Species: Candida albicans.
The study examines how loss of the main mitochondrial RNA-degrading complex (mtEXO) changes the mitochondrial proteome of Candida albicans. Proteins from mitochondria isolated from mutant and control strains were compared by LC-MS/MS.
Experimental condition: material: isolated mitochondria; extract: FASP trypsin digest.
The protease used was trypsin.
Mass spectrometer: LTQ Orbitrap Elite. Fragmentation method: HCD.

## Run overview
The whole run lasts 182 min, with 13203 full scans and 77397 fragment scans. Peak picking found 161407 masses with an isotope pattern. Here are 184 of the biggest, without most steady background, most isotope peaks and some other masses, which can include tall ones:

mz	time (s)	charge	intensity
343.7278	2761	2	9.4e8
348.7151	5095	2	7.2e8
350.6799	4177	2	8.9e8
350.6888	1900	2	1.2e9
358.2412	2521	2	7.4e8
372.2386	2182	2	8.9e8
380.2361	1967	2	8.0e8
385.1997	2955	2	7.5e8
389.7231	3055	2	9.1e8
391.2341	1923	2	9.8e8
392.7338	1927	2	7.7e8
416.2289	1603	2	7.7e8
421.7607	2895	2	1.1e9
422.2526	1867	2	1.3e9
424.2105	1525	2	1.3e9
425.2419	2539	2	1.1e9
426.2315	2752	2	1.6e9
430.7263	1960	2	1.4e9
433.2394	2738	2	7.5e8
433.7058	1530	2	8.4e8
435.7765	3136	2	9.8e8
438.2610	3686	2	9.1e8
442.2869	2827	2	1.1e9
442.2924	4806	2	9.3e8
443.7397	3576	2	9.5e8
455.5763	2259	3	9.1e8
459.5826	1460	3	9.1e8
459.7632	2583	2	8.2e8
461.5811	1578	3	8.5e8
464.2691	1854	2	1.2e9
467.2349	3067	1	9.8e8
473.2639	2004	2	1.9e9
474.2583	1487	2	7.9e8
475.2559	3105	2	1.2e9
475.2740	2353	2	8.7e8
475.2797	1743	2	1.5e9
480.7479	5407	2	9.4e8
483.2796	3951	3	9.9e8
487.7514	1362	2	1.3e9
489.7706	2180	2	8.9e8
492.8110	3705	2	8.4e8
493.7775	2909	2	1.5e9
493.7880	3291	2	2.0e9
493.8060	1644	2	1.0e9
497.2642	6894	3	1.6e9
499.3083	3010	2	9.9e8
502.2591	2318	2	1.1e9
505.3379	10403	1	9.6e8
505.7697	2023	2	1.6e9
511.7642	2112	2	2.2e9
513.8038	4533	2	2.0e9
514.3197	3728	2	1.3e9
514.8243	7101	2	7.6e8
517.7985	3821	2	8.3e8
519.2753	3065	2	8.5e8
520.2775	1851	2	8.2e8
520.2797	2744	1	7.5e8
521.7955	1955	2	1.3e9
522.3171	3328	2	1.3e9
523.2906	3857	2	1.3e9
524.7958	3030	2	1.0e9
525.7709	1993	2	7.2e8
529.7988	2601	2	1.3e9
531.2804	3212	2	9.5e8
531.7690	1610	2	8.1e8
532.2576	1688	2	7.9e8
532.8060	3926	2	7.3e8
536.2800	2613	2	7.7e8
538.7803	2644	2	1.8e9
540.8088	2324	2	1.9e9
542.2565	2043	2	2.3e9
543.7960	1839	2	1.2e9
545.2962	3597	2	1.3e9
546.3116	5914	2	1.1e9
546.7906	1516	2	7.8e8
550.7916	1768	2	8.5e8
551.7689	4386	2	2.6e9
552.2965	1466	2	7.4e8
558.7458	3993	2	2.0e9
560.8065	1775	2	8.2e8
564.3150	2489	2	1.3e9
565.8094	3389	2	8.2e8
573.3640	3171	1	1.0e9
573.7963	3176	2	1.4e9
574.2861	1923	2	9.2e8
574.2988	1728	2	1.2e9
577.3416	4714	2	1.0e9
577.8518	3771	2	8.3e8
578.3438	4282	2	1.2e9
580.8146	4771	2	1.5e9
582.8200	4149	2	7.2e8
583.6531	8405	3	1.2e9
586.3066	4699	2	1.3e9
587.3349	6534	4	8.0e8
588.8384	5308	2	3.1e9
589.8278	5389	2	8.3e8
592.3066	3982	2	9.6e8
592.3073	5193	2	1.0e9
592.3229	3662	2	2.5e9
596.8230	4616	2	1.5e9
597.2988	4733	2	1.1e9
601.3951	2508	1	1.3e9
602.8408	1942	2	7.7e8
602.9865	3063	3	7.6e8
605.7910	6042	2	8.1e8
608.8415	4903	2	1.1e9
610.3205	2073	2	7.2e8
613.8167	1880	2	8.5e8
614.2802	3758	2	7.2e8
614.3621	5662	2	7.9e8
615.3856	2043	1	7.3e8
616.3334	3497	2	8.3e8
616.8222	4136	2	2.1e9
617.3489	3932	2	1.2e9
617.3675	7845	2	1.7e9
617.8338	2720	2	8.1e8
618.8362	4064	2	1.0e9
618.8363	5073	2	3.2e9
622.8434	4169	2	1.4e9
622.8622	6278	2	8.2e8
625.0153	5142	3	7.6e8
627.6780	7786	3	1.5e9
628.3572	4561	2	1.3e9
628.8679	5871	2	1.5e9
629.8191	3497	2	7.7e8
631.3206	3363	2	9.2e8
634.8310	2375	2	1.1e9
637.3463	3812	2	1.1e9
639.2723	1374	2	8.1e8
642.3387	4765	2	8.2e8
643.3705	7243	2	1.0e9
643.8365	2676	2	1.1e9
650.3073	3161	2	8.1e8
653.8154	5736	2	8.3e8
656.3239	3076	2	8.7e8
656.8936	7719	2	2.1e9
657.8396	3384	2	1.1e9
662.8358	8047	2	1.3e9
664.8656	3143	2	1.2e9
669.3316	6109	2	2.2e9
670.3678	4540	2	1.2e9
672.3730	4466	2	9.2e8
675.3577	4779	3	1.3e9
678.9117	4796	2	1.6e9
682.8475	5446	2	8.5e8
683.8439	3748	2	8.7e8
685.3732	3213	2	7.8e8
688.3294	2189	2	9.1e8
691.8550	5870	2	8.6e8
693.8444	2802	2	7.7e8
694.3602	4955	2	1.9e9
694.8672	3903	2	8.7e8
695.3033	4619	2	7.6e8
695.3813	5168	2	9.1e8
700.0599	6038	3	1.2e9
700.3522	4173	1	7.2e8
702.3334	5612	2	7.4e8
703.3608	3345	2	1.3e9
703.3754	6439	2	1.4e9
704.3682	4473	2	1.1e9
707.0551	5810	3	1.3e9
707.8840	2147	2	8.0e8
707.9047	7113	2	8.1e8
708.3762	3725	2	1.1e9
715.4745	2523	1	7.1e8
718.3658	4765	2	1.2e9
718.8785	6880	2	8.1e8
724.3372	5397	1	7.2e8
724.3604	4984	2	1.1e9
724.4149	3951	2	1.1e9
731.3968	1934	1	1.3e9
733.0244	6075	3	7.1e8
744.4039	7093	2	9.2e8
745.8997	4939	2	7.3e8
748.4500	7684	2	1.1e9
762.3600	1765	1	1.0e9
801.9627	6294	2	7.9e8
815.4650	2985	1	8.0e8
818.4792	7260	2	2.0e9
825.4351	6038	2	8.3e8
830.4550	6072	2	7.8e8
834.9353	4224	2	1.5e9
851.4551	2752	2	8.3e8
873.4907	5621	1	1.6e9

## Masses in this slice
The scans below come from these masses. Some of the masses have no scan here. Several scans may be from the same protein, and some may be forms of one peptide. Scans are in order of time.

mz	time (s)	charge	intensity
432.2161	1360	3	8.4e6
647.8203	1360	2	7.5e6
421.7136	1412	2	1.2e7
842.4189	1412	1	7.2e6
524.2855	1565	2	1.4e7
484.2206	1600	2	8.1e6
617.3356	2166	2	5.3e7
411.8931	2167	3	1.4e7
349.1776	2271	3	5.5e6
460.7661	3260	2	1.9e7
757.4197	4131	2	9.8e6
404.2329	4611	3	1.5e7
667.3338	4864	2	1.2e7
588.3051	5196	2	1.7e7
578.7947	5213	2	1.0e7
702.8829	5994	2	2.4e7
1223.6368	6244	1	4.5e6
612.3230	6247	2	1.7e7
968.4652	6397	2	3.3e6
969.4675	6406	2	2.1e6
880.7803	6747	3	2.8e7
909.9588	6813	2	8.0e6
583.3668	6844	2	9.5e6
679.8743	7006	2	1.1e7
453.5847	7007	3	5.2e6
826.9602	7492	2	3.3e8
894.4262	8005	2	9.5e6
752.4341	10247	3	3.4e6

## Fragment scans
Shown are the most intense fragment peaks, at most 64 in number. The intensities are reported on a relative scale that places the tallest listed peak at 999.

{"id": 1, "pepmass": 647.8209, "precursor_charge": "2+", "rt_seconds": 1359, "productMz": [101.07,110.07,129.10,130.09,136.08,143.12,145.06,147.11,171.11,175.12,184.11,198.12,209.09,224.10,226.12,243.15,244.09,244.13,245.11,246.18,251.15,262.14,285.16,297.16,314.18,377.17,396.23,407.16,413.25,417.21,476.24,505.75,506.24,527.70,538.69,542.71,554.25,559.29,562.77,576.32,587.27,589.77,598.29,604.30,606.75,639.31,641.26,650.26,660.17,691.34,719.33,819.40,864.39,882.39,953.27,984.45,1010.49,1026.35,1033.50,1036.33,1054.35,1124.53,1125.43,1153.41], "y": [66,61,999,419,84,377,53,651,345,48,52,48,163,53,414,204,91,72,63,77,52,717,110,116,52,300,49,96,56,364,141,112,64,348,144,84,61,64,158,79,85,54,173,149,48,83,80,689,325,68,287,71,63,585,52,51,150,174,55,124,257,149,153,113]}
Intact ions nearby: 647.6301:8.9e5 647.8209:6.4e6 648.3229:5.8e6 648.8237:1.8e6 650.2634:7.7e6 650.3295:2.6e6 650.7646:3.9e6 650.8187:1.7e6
Fragment matches:
147.11	y(1)
262.14	y(2)
377.17	y(3)
476.24	y(4)
604.30	y(5)
719.33	y(6)
882.39	y(7)
1010.49	y(8)
505.75	y(8)++
1124.53	y(9)
562.77	y(9)++
598.29	y(10)++
171.11	b(2)
285.16	b(3)
413.25	b(4)
576.32	b(5)
691.34	b(6)
819.40	b(7)
1033.50	b(9)
129.10	y(1)-H2O
130.09	y(1)-NH3
244.13	y(2)-H2O
245.11	y(2)-NH3
587.27	y(5)-NH3
864.39	y(7)-H2O
554.25	y(9)-NH3++
589.77	y(10)-NH3++
396.23	b(4)-NH3
559.29	b(5)-NH3
143.12	a(2)
639.31	prec-NH3++
243.15	int(NK)
244.09	int(DQ)
314.18	int(ANK)
407.16	int(YDQ)
101.07	imm(Q)
136.08	imm(Y)
Possible identities:
- VANKYDQVDDK (prob. 99%)
Source protein: 1-phosphatidylinositol 4-kinase (STT4, A0A1D8PTE0)

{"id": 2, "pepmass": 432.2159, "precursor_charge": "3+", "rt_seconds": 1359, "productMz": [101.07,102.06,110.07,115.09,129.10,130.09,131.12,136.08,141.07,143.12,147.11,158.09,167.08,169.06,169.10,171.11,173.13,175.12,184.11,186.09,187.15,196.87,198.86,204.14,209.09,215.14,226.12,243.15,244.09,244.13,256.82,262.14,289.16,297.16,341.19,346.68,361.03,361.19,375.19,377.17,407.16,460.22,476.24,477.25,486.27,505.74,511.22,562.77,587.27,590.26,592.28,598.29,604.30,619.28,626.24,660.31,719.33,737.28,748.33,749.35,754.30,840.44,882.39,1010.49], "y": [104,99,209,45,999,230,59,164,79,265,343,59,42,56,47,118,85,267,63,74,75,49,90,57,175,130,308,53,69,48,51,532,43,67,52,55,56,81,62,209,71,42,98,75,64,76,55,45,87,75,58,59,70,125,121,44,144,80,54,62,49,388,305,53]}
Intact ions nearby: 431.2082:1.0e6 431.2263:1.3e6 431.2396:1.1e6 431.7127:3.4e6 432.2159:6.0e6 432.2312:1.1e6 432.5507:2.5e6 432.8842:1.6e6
Same neutral mass as scan 1, in a different charge state and at about the same time. Recurring here: scan 1's y(4), y(5), y(6), y(7), y(8), y(8)++, y(9)++ and y(10)++.
Fragment matches:
147.11	y(1)
262.14	y(2)
377.17	y(3)
476.24	y(4)
604.30	y(5)
719.33	y(6)
882.39	y(7)
1010.49	y(8)
505.74	y(8)++
562.77	y(9)++
598.29	y(10)++
171.11	b(2)
129.10	y(1)-H2O
130.09	y(1)-NH3
244.13	y(2)-H2O
587.27	y(5)-NH3
143.12	a(2)
407.16	int(YDQ)
477.25	int(ANKY)
101.07	imm(Q)
136.08	imm(Y)
Possible identities:
- VANKYDQVDDK (prob. 99%)
Source protein: 1-phosphatidylinositol 4-kinase (STT4, A0A1D8PTE0)

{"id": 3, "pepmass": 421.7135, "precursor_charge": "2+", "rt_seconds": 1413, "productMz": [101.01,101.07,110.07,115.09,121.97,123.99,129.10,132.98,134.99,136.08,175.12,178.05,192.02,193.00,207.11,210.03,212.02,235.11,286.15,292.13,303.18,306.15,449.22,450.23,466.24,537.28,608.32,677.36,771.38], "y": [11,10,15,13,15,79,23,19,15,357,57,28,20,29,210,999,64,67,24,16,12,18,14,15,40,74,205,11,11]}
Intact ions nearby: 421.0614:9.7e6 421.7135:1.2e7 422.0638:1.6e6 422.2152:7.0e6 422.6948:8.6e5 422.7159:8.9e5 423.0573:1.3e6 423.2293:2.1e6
Fragment matches:
175.12	y(1)
303.18	y(2)
466.24	y(3)
537.28	y(4)
608.32	y(5)
771.38	y(6)
235.11	b(2)
306.15	b(3)
286.15	y(2)-NH3
449.22	y(3)-NH3
207.11	a(2)
292.13	int(YQ)
101.07	imm(Q)
136.08	imm(Y)
Possible identities:
- AYAAYQR (prob. 99%)
Source protein: Transcription regulator (SSN6, Q5ADP3)

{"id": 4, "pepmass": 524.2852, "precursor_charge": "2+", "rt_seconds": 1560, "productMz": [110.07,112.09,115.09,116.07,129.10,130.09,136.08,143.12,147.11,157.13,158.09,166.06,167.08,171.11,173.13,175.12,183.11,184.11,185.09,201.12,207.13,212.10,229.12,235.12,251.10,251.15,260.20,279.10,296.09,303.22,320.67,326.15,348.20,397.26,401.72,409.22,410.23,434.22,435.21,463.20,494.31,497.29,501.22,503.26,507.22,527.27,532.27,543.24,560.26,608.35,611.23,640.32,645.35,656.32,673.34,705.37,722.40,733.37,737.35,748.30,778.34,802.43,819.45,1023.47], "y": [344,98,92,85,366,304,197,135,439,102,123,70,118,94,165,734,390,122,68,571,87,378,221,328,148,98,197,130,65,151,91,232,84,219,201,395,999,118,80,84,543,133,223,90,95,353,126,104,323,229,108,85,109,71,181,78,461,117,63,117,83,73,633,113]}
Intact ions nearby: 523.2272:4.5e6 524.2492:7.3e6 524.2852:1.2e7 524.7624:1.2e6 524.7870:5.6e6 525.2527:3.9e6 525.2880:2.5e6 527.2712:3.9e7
Fragment matches:
147.11	y(1)
260.20	y(2)
397.26	y(3)
494.31	y(4)
608.35	y(5)
722.40	y(6)
819.45	y(7)
410.23	y(7)++
229.12	b(2)
129.10	y(1)-H2O
130.09	y(1)-NH3
705.37	y(6)-NH3
802.43	y(7)-NH3
401.72	y(7)-NH3++
201.12	a(2)
184.11	int(PN-CO)
207.13	int(PH-CO)
212.10	int(PN)
235.12	int(PH)
251.15	int(HI)
326.15	int(PNN)
348.20	int(PHI)
560.26	int(PNNPH)
673.34	int(PNNPHI)
110.07	imm(H)
Possible identities:
- LDPNNPHIK (prob. 99%)
Source protein: Transcription regulator (SSN6, Q5ADP3)

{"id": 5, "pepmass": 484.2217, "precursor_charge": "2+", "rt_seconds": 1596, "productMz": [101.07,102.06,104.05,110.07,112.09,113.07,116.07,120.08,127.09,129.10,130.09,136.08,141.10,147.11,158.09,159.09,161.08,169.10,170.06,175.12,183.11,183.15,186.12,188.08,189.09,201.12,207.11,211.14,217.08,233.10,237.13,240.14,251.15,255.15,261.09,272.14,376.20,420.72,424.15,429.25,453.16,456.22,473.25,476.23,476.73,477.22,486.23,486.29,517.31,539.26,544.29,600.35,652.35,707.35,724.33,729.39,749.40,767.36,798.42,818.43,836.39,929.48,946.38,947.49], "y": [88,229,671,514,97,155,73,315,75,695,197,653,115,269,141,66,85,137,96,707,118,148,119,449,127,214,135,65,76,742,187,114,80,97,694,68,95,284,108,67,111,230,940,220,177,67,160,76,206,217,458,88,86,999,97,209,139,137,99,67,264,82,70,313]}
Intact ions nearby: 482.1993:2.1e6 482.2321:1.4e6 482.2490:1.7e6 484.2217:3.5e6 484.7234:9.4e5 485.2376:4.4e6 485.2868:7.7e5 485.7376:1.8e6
Fragment matches:
175.12	y(1)
376.20	y(3)
473.25	y(4)
237.13	y(4)++
544.29	y(5)
707.35	y(6)
836.39	y(7)
261.09	b(2)
424.15	b(3)
158.09	y(1)-NH3
272.14	y(2)-NH3
456.22	y(4)-NH3
233.10	a(2)
141.10	int(AP-CO)
169.10	int(AP)
102.06	imm(E)
104.05	imm(M)
112.09	imm(R-NH3)
136.08	imm(Y)
Possible identities:
- MEYAPSNR (prob. 99%)
Source protein: 1-phosphatidylinositol 4-kinase (STT4, A0A1D8PTE0)

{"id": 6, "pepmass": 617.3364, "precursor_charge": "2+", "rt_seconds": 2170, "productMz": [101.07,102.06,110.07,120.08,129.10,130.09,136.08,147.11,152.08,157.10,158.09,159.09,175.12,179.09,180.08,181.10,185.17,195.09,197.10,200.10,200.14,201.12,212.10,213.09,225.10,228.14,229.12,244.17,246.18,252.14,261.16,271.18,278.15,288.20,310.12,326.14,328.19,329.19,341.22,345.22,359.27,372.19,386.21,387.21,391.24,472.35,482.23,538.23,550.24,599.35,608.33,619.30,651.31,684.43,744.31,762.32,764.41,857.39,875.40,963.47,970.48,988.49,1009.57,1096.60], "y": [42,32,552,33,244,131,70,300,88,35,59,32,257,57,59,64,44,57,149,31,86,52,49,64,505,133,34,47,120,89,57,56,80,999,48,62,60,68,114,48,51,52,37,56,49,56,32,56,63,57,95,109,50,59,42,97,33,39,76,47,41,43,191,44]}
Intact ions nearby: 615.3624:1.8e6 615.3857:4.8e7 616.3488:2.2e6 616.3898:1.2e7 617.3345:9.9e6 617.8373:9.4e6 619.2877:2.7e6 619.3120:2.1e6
Fragment matches:
147.11	y(1)
246.18	y(2)
359.27	y(3)
472.35	y(4)
684.43	y(6)
1009.57	y(9)
1096.60	y(10)
225.10	b(2)
550.24	b(5)
762.32	b(7)
875.40	b(8)
988.49	b(9)
129.10	y(1)-H2O
130.09	y(1)-NH3
744.31	b(7)-H2O
857.39	b(8)-H2O
970.48	b(9)-H2O
197.10	a(2)
608.33	prec-H2O++
201.12	int(DI-CO)
212.10	int(PN)
213.09	int(PD)
229.12	int(DI)
538.23	int(PNNPD)
651.31	int(PNNPDI)
110.07	imm(H)
Possible identities:
- HSPNNPDILVK (prob. 99%)
Source protein: Transcription regulator (SSN6, Q5ADP3)

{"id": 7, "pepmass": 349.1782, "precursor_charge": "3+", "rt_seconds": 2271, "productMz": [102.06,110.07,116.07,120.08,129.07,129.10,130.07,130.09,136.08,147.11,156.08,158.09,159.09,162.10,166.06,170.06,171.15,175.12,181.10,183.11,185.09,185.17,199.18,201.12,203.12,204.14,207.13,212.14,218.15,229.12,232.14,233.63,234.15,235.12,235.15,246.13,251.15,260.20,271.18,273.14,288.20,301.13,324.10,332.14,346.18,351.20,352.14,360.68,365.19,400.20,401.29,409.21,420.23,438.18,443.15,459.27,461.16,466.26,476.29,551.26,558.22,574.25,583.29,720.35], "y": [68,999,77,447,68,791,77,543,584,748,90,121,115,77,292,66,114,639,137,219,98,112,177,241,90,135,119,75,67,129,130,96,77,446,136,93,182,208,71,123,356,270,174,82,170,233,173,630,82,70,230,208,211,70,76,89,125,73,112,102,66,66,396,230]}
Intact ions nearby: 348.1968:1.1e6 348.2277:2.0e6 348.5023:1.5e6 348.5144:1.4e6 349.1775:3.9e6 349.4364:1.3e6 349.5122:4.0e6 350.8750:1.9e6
Fragment matches:
147.11	y(1)
260.20	y(2)
420.23	y(3)
583.29	y(4)
720.35	y(5)
360.68	y(5)++
409.21	y(6)++
229.12	b(2)
129.10	y(1)-H2O
130.09	y(1)-NH3
201.12	a(2)
461.16	int(HYC[Carbamidomethyl])
558.22	int(PHYC[Carbamidomethyl])
574.25	int(HYC[Carbamidomethyl]L)
110.07	imm(H)
136.08	imm(Y)
Possible identities:
- LDPHYC[Carbamidomethyl]LK (prob. 99%)
Source protein: 1-phosphatidylinositol 4-kinase (STT4, A0A1D8PTE0)

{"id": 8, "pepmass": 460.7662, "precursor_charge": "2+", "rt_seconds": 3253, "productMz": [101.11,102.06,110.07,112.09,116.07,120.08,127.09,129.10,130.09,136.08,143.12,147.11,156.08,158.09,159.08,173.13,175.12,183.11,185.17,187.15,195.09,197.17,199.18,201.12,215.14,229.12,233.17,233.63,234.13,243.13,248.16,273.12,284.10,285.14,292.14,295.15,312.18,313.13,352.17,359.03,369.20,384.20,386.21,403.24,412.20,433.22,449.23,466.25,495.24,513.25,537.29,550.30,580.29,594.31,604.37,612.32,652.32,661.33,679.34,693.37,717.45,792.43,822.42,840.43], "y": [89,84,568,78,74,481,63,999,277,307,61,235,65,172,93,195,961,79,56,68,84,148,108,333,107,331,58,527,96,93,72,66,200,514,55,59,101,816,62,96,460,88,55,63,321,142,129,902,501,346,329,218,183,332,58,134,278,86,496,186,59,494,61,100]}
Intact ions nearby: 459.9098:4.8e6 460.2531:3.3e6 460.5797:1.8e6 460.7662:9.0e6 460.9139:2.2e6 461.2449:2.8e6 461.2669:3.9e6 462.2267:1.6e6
Fragment matches:
175.12	y(1)
403.24	y(3)
550.30	y(4)
679.34	y(5)
792.43	y(6)
158.09	y(1)-NH3
273.12	y(2)-NH3
386.21	y(3)-NH3
661.33	y(5)-H2O
101.11	a(1)
102.06	imm(E)
112.09	imm(R-NH3)
120.08	imm(F)
Possible identities:
- KLEFLDR (prob. 99%)
Source protein: 1-phosphatidylinositol 4-kinase (STT4, A0A1D8PTE0)

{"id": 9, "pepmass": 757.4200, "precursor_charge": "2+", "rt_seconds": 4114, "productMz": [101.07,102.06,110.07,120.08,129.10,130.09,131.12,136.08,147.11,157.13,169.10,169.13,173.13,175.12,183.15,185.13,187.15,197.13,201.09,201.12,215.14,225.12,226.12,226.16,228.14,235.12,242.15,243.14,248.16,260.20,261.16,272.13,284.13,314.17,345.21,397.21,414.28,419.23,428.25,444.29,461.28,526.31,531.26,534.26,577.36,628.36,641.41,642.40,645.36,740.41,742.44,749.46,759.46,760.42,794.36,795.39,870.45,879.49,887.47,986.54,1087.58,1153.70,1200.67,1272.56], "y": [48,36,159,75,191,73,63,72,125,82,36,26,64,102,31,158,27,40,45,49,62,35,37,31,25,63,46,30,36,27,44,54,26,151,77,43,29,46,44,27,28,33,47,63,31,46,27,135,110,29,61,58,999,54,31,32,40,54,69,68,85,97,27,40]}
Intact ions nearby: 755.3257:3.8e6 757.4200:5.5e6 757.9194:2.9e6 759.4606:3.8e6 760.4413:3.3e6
Fragment matches:
147.11	y(1)
260.20	y(2)
461.28	y(4)
645.36	y(6)
887.47	y(8)
986.54	y(9)
1087.58	y(10)
1200.67	y(11)
185.13	b(2)
314.17	b(3)
129.10	y(1)-H2O
130.09	y(1)-NH3
870.45	y(8)-NH3
157.13	a(2)
272.13	int(PSS)
101.07	imm(Q)
102.06	imm(E)
Possible identities:
- LAELTVQNPSSNLK (prob. 99%)
Source protein: 1-phosphatidylinositol 4-kinase (STT4, A0A1D8PTE0)

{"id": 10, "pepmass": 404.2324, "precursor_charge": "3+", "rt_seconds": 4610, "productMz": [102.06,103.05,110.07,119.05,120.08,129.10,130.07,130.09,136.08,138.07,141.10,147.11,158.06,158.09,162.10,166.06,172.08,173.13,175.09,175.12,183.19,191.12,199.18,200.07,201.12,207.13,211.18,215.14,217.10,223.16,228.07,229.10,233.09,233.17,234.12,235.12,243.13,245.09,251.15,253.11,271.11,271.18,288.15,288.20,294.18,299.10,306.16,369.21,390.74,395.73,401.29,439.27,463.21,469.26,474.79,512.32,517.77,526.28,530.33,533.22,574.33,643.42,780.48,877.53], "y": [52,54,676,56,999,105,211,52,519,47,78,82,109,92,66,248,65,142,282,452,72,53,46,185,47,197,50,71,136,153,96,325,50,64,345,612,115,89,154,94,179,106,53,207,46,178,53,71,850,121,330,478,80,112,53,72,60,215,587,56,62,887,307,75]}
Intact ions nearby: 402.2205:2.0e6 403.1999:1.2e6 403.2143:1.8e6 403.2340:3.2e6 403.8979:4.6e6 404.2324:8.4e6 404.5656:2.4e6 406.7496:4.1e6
Fragment matches:
175.12	y(1)
288.20	y(2)
401.29	y(3)
530.33	y(4)
643.42	y(5)
780.48	y(6)
390.74	y(6)++
877.53	y(7)
439.27	y(7)++
474.79	y(8)++
158.09	y(1)-NH3
271.18	y(2)-NH3
512.32	y(4)-H2O
245.09	b(2)-NH3
234.12	a(2)
207.13	int(PH-CO)
215.14	int(LE-CO)
223.16	int(HL-CO)
235.12	int(PH)
243.13	int(LE)
251.15	int(HL)
306.16	int(APH)
102.06	imm(E)
110.07	imm(H)
120.08	imm(F)
Possible identities:
- NFAPHLEIIR selected as M+1 (prob. 99%)
Source protein: 1-phosphatidylinositol 4-kinase (STT4, A0A1D8PTE0)

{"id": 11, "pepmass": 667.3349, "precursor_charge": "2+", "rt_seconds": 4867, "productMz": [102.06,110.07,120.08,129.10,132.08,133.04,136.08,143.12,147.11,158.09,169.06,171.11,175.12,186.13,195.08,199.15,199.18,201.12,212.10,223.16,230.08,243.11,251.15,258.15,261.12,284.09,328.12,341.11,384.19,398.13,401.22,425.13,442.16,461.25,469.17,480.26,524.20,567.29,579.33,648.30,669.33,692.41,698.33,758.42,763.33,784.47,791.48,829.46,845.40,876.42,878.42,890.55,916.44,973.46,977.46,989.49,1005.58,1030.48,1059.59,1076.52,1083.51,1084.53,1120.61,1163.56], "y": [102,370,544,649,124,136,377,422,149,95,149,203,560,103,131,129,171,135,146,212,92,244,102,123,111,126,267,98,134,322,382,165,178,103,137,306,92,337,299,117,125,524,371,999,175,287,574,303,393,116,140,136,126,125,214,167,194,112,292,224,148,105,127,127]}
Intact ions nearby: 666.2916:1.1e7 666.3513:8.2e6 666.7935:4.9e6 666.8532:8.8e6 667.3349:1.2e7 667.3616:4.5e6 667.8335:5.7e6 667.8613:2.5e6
Fragment matches:
175.12	y(1)
401.22	y(3)
758.42	y(6)
829.46	y(7)
989.49	y(8)
1076.52	y(9)
1163.56	y(10)
171.11	b(2)
258.15	b(3)
158.09	y(1)-NH3
384.19	y(3)-NH3
143.12	a(2)
102.06	imm(E)
120.08	imm(F)
133.04	imm(C(cam))
Possible identities:
- GLSSC[Carbamidomethyl]APFLPER (prob. 99%)
Source protein: 1-phosphatidylinositol 4-kinase (STT4, A0A1D8PTE0)
Probably mixed in: NPDDVVIVAAYR, charge 2, m/z 666.35; its peaks: b(2) 212.10, b(4) 442.16, y(4) 480.26, y(5) 579.33, y(6) 692.41, y(7) 791.48, y(8) 890.55, y(9) 1005.58, y(10) 1120.61

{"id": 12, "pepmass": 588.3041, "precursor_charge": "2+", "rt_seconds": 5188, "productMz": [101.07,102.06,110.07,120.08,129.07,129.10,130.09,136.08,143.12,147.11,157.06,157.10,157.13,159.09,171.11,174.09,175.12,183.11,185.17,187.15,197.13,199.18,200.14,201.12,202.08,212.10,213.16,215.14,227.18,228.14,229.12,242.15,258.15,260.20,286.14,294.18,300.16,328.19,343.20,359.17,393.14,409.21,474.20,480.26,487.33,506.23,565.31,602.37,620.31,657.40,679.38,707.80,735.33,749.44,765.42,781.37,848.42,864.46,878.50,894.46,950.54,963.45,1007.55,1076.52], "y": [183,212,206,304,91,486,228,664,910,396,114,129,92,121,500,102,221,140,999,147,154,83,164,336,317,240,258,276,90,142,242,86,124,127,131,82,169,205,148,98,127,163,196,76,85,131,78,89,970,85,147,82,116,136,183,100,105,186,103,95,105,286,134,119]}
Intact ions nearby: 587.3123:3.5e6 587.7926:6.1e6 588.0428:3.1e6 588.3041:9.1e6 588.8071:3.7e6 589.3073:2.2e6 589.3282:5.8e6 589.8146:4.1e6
Fragment matches:
147.11	y(1)
409.21	y(3)
620.31	y(5)
735.33	y(6)
848.42	y(7)
963.45	y(8)
1076.52	y(9)
213.16	b(2)
328.19	b(3)
129.10	y(1)-H2O
130.09	y(1)-NH3
506.23	y(4)-NH3
185.17	a(2)
359.17	int(PNF)
474.20	int(DPNF)
120.08	imm(F)
Possible identities:
- VLDLDPNFDK (prob. 99%)
Source protein: Transcription regulator (SSN6, Q5ADP3)

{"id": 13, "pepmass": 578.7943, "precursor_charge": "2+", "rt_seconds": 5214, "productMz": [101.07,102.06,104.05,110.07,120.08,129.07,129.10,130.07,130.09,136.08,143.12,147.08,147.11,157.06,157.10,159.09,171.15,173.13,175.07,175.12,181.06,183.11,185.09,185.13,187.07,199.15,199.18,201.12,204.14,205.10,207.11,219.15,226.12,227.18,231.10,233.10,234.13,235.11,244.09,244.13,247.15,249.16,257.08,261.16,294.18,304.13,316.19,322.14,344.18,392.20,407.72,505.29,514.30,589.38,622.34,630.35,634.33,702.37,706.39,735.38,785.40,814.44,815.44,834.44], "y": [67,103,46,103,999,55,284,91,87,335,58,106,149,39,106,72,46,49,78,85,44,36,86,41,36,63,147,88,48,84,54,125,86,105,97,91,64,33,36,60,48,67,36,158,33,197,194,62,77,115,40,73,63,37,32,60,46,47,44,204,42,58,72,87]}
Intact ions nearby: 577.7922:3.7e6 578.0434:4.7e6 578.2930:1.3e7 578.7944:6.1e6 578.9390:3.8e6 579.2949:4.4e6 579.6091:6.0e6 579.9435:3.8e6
Fragment matches:
147.11	y(1)
261.16	y(2)
392.20	y(3)
505.29	y(4)
634.33	y(5)
735.38	y(6)
834.44	y(7)
175.07	b(2)
322.14	b(3)
129.10	y(1)-H2O
130.09	y(1)-NH3
244.13	y(2)-NH3
157.06	b(2)-H2O
304.13	b(3)-H2O
147.08	a(2)
344.18	int(TEI)
102.06	imm(E)
104.05	imm(M)
120.08	imm(F)
Possible identities:
- SSFVTEIMNK selected as M+1 (prob. 99%)
Source protein: 1-phosphatidylinositol 4-kinase (STT4, A0A1D8PTE0)

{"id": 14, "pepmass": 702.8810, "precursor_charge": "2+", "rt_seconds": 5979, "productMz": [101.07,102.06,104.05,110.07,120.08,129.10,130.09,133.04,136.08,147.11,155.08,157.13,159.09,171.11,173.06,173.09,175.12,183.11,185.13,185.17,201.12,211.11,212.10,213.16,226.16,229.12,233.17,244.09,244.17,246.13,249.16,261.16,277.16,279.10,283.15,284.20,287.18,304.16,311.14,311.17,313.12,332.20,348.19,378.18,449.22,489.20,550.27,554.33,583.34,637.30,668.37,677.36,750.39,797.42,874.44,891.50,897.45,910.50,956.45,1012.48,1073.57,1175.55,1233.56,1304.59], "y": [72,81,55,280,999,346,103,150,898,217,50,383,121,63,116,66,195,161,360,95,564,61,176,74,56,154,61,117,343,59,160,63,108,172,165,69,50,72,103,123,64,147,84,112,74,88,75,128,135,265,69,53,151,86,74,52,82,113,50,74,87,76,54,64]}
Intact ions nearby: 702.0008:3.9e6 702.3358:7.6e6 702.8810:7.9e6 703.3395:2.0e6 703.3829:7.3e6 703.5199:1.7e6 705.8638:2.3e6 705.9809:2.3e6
Fragment matches:
147.11	y(1)
244.17	y(2)
554.33	y(5)
668.37	y(6)
797.42	y(7)
910.50	y(8)
1073.57	y(9)
185.13	b(2)
332.20	b(3)
129.10	y(1)-H2O
130.09	y(1)-NH3
226.16	y(2)-H2O
157.13	a(2)
212.10	int(NP)
233.17	int(LF-CO)
244.09	int(EN)
249.16	int(YL-CO)
261.16	int(LF)
277.16	int(YL)
283.15	int(FY-CO)
311.14	int(FY)
311.17	int(PNV)
102.06	imm(E)
120.08	imm(F)
136.08	imm(Y)
Possible identities:
- ALFYLENPNVPK (prob. 99%)
Source protein: Transcription regulator (SSN6, Q5ADP3)

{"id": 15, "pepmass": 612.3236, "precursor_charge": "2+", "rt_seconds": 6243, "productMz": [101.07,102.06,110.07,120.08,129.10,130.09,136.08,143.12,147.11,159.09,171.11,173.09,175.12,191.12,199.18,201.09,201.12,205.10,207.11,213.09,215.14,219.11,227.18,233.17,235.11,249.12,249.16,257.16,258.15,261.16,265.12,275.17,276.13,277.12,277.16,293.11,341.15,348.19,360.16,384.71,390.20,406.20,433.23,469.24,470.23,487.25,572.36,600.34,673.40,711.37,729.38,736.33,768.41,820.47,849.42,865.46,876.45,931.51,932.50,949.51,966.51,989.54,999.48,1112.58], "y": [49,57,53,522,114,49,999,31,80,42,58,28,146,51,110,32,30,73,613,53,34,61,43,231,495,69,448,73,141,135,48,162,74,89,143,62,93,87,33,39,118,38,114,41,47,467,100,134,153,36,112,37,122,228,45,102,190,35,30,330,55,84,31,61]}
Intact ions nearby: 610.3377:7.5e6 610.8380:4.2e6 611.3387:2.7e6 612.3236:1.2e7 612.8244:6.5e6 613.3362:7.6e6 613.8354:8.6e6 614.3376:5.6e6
Fragment matches:
147.11	y(1)
275.17	y(2)
390.20	y(3)
487.25	y(4)
600.34	y(5)
729.38	y(6)
876.45	y(7)
989.54	y(8)
235.11	b(2)
348.19	b(3)
129.10	y(1)-H2O
130.09	y(1)-NH3
257.16	y(2)-H2O
258.15	y(2)-NH3
469.24	y(4)-H2O
470.23	y(4)-NH3
711.37	y(6)-H2O
207.11	a(2)
213.09	int(PD)
233.17	int(LF-CO)
249.12	int(FE-CO)
249.16	int(YL-CO)
261.16	int(LF)
277.12	int(FE)
277.16	int(YL)
341.15	int(PDQ)
101.07	imm(Q)
102.06	imm(E)
120.08	imm(F)
136.08	imm(Y)
Possible identities:
- AYLFELPDQK (prob. 99%)
Source protein: 1-phosphatidylinositol 4-kinase (STT4, A0A1D8PTE0)

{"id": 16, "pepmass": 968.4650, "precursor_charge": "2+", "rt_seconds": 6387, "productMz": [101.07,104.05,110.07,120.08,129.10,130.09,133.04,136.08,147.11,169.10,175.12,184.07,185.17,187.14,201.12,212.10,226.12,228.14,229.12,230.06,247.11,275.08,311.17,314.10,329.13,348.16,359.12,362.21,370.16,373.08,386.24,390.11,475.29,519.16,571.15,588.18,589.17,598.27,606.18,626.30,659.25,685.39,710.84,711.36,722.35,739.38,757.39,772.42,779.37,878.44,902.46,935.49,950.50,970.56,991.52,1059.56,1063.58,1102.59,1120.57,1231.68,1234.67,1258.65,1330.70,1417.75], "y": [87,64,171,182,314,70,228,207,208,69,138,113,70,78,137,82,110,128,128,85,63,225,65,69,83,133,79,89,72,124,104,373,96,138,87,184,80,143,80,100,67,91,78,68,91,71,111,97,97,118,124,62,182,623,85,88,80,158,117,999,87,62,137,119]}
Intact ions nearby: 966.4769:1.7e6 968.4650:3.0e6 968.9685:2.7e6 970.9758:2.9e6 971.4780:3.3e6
Fragment matches:
147.11	y(1)
362.21	y(3)
475.29	y(4)
950.50	y(8)
1063.58	y(9)
1231.68	y(11)
275.08	b(2)
390.11	b(3)
519.16	b(4)
606.18	b(5)
129.10	y(1)-H2O
130.09	y(1)-NH3
373.08	b(3)-NH3
588.18	b(5)-H2O
133.04	a(1)
359.12	int(NDE)
101.07	imm(Q)
Possible identities:
- C[Carbamidomethyl]NDESVPALTC[Carbamidomethyl]TILSQK (prob. 99%)
Source protein: 1-phosphatidylinositol 4-kinase (STT4, A0A1D8PTE0)

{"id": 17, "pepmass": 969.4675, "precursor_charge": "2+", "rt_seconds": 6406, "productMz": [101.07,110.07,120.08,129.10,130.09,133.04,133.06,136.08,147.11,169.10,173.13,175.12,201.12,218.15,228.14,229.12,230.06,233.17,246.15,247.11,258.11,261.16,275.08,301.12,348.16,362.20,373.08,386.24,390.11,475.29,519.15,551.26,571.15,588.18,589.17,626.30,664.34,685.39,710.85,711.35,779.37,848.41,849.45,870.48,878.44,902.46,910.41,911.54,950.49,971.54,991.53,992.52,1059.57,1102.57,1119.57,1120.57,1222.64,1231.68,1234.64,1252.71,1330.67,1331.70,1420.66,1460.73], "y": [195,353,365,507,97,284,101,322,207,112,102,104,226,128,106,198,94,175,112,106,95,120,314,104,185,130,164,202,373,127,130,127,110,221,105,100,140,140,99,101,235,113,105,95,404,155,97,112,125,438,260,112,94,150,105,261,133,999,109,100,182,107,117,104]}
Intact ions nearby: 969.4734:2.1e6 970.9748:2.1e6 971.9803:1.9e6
Fragment matches:
147.11	y(1)
362.20	y(3)
475.29	y(4)
849.45	y(7)
950.49	y(8)
1231.68	y(11)
275.08	b(2)
390.11	b(3)
519.15	b(4)
129.10	y(1)-H2O
130.09	y(1)-NH3
373.08	b(3)-NH3
588.18	b(5)-H2O
589.17	b(5)-NH3
133.04	a(1)
101.07	imm(Q)
Possible identities:
- C[Carbamidomethyl]NDESVPALTC[Carbamidomethyl]TILSQK selected as M+2 (prob. 99%)
Source protein: 1-phosphatidylinositol 4-kinase (STT4, A0A1D8PTE0)

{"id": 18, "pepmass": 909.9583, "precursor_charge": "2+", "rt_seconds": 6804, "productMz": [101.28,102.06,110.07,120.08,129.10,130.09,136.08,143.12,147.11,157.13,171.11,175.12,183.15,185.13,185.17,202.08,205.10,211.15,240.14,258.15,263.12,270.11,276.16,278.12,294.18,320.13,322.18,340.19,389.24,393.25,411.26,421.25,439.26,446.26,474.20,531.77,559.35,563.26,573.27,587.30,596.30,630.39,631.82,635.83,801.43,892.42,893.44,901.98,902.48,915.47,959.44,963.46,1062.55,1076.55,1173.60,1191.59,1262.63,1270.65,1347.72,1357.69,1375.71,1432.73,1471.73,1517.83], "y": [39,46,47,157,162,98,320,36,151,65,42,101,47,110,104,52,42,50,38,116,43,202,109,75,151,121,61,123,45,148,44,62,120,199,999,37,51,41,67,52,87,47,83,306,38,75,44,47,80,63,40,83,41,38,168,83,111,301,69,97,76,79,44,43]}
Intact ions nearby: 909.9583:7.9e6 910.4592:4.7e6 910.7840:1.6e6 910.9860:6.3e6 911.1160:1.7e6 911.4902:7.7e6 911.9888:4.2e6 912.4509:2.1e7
Fragment matches:
175.12	y(1)
563.26	y(4)
892.42	y(7)
963.46	y(8)
1076.55	y(9)
1173.60	y(10)
587.30	y(10)++
1270.65	y(11)
635.83	y(11)++
1357.69	y(12)
1471.73	y(13)
185.13	b(2)
157.13	a(2)
102.06	imm(E)
136.08	imm(Y)
Possible identities:
- IAYNSPPLASELSWDR (prob. 99%)
Source protein: 1-phosphatidylinositol 4-kinase (STT4, A0A1D8PTE0)

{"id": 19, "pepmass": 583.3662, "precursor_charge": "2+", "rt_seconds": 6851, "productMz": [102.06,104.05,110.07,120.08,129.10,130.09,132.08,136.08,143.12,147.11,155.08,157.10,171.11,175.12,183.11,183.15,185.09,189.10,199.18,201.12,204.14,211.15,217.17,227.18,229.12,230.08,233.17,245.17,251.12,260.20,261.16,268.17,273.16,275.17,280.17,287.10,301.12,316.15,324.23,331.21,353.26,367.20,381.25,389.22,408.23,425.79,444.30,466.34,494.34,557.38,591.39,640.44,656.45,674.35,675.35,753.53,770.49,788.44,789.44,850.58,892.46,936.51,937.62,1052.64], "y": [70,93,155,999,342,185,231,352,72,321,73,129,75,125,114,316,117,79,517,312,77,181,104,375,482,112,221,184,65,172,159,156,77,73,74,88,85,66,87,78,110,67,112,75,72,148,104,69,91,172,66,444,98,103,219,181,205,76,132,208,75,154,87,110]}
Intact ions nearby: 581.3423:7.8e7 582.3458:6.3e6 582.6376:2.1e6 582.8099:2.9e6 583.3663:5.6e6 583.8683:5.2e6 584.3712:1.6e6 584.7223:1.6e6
Fragment matches:
147.11	y(1)
260.20	y(2)
640.44	y(6)
753.53	y(7)
850.58	y(8)
425.79	y(8)++
937.62	y(9)
1052.64	y(10)
229.12	b(2)
316.15	b(3)
129.10	y(1)-H2O
130.09	y(1)-NH3
201.12	a(2)
268.17	int(PIG)
324.23	int(PLI)
381.25	int(IGPL)
591.39	int(PIGPLI)
Possible identities:
- IDSPIGPLILK (prob. 99%)
Source protein: 1-phosphatidylinositol 4-kinase (STT4, A0A1D8PTE0)

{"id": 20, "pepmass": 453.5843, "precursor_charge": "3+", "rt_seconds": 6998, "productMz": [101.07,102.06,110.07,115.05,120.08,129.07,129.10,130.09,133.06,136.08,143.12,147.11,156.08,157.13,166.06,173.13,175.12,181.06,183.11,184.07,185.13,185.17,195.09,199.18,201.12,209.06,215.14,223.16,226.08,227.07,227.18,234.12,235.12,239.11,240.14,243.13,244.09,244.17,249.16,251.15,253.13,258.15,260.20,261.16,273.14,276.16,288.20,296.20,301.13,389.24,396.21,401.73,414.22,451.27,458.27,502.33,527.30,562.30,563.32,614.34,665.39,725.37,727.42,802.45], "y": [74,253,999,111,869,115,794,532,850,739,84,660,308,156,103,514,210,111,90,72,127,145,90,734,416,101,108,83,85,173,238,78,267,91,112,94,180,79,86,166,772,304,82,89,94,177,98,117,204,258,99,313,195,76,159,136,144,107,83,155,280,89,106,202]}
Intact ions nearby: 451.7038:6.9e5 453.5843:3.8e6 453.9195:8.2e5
Fragment matches:
147.11	y(1)
276.16	y(2)
389.24	y(3)
502.33	y(4)
665.39	y(5)
802.45	y(6)
401.73	y(6)++
458.27	y(7)++
244.09	b(2)
129.10	y(1)-H2O
130.09	y(1)-NH3
258.15	y(2)-H2O
226.08	b(2)-H2O
227.07	b(2)-NH3
414.22	int(LHY)
451.27	int(SLLH)
527.30	int(LLHY)
101.07	imm(Q)
102.06	imm(E)
110.07	imm(H)
136.08	imm(Y)
Possible identities:
- DQSLLHYILEK (prob. 99%)
Source protein: 1-phosphatidylinositol 4-kinase (STT4, A0A1D8PTE0)

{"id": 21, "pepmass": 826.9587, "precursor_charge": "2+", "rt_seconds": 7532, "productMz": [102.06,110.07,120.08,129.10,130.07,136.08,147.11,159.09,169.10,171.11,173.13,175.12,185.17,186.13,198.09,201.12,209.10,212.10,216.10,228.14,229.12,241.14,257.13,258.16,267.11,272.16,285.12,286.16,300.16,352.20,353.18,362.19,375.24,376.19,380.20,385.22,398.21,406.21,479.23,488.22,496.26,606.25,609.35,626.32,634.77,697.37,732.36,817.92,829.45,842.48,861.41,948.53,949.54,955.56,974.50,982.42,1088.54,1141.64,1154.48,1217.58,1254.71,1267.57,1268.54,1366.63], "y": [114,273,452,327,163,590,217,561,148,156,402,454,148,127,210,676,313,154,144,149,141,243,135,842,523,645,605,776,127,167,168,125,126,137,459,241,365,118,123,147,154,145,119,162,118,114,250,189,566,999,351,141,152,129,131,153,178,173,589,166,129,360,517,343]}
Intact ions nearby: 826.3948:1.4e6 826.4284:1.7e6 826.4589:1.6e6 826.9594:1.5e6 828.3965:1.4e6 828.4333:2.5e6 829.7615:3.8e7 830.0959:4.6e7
Fragment matches: none made
Possible identities: unassigned

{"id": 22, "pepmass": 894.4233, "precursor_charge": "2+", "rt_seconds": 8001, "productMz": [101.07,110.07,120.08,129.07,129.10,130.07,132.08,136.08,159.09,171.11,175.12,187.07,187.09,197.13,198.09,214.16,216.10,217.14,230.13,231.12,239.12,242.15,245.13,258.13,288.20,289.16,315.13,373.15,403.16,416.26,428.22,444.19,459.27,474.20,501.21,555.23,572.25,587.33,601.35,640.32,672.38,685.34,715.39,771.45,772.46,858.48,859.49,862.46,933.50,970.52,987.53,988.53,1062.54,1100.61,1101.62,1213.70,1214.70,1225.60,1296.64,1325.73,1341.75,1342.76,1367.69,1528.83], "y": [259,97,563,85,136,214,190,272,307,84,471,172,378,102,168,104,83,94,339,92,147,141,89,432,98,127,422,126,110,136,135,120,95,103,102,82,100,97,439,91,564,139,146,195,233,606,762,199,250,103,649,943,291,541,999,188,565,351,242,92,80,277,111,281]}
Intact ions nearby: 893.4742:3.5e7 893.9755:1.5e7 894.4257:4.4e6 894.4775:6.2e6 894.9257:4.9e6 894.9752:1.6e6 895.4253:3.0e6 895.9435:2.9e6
Fragment matches:
175.12	y(1)
289.16	y(2)
459.27	y(4)
587.33	y(5)
715.39	y(6)
862.46	y(7)
933.50	y(8)
1062.54	y(9)
1225.60	y(10)
1296.64	y(11)
1367.69	y(12)
640.32	y(11)-NH3++
403.16	b(4)-H2O
474.20	b(5)-H2O
101.07	imm(Q)
120.08	imm(F)
136.08	imm(Y)
Possible identities:
- GDFTAAYEAFQQAVNR (prob. 99%)
Source protein: Transcription regulator (SSN6, Q5ADP3)
Probably mixed in: AWGEQLLESVAGQQIR, charge 2, m/z 892.97; its peaks: b(2) 258.13, y(2) 288.20, y(3) 416.26, b(5) 572.25, y(5) 601.35, y(6) 672.38, b(6) 685.34, y(7) 771.45, y(8) 858.48, y(9) 987.53, y(10) 1100.61, y(11) 1213.70, y(12) 1341.75

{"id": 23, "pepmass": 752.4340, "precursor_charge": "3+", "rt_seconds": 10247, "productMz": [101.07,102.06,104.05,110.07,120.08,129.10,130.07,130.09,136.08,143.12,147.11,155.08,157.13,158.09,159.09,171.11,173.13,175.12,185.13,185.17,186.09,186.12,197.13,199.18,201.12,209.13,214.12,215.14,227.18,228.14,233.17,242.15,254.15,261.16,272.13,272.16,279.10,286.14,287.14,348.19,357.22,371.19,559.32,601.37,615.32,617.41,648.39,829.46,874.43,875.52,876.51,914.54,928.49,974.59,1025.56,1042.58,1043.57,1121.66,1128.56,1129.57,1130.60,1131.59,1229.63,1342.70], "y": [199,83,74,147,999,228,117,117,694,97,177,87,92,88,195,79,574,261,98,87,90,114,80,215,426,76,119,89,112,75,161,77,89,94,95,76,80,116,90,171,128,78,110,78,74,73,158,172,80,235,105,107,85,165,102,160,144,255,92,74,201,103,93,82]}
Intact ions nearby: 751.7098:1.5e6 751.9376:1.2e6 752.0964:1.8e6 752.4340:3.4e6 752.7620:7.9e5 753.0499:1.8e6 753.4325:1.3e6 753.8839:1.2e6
Fragment matches:
175.12	y(1)
601.37	y(5)
829.46	y(7)
1043.57	y(9)
1130.60	y(10)
227.18	b(2)
158.09	y(1)-NH3
1025.56	y(9)-H2O
199.18	a(2)
102.06	imm(E)
Possible identities:
- LLSEIAGLTLLSDVNNAELIR selected as M+1 (prob. 85%)
Source protein: 1-phosphatidylinositol 4-kinase (STT4, A0A1D8PTE0)

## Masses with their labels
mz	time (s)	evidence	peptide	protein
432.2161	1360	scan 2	VANKYDQVDDK	STT4
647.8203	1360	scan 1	VANKYDQVDDK	STT4
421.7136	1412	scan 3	AYAAYQR	SSN6
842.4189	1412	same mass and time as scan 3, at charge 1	AYAAYQR	SSN6
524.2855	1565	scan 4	LDPNNPHIK	SSN6
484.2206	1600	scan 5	MEYAPSNR	STT4
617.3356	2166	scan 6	HSPNNPDILVK	SSN6
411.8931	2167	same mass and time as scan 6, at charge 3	HSPNNPDILVK	SSN6
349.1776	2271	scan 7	LDPHYC[Carbamidomethyl]LK	STT4
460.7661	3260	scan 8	KLEFLDR	STT4
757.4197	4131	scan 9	LAELTVQNPSSNLK	STT4
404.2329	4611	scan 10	NFAPHLEIIR selected as M+1	STT4
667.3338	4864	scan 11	GLSSC[Carbamidomethyl]APFLPER	STT4
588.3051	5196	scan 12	VLDLDPNFDK	SSN6
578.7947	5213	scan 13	SSFVTEIMNK selected as M+1	STT4
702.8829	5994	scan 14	ALFYLENPNVPK	SSN6
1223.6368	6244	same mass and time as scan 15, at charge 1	AYLFELPDQK	STT4
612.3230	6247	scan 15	AYLFELPDQK	STT4
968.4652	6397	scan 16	C[Carbamidomethyl]NDESVPALTC[Carbamidomethyl]TILSQK	STT4
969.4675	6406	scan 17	C[Carbamidomethyl]NDESVPALTC[Carbamidomethyl]TILSQK selected as M+2	STT4
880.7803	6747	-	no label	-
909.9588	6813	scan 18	IAYNSPPLASELSWDR	STT4
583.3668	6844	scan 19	IDSPIGPLILK	STT4
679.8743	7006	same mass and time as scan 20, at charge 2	DQSLLHYILEK	STT4
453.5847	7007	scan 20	DQSLLHYILEK	STT4
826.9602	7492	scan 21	no label	-
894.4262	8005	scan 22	GDFTAAYEAFQQAVNR	SSN6
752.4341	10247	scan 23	LLSEIAGLTLLSDVNNAELIR selected as M+1	STT4

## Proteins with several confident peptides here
- Scans 1, 2, 5, 7, 8, 9, 10, 11, 13, 15, 16, 17, 18, 19, 20 and 23: 14 peptides of 1-phosphatidylinositol 4-kinase (STT4, A0A1D8PTE0). These scans cover residues 19-32, 119-128, 285-306, 337-343, 438-445, 556-572, 576-598, 741-756, 1047-1056, 1102-1122, 1191-1198 and 1211-1220 of its 1927 residues.
- Scans 3, 4, 6, 12, 14 and 22: 6 peptides of Transcription regulator (SSN6, Q5ADP3). These scans cover residues 127-137, 185-203, 228-237, 377-392 and 461-469 of its 1080 residues.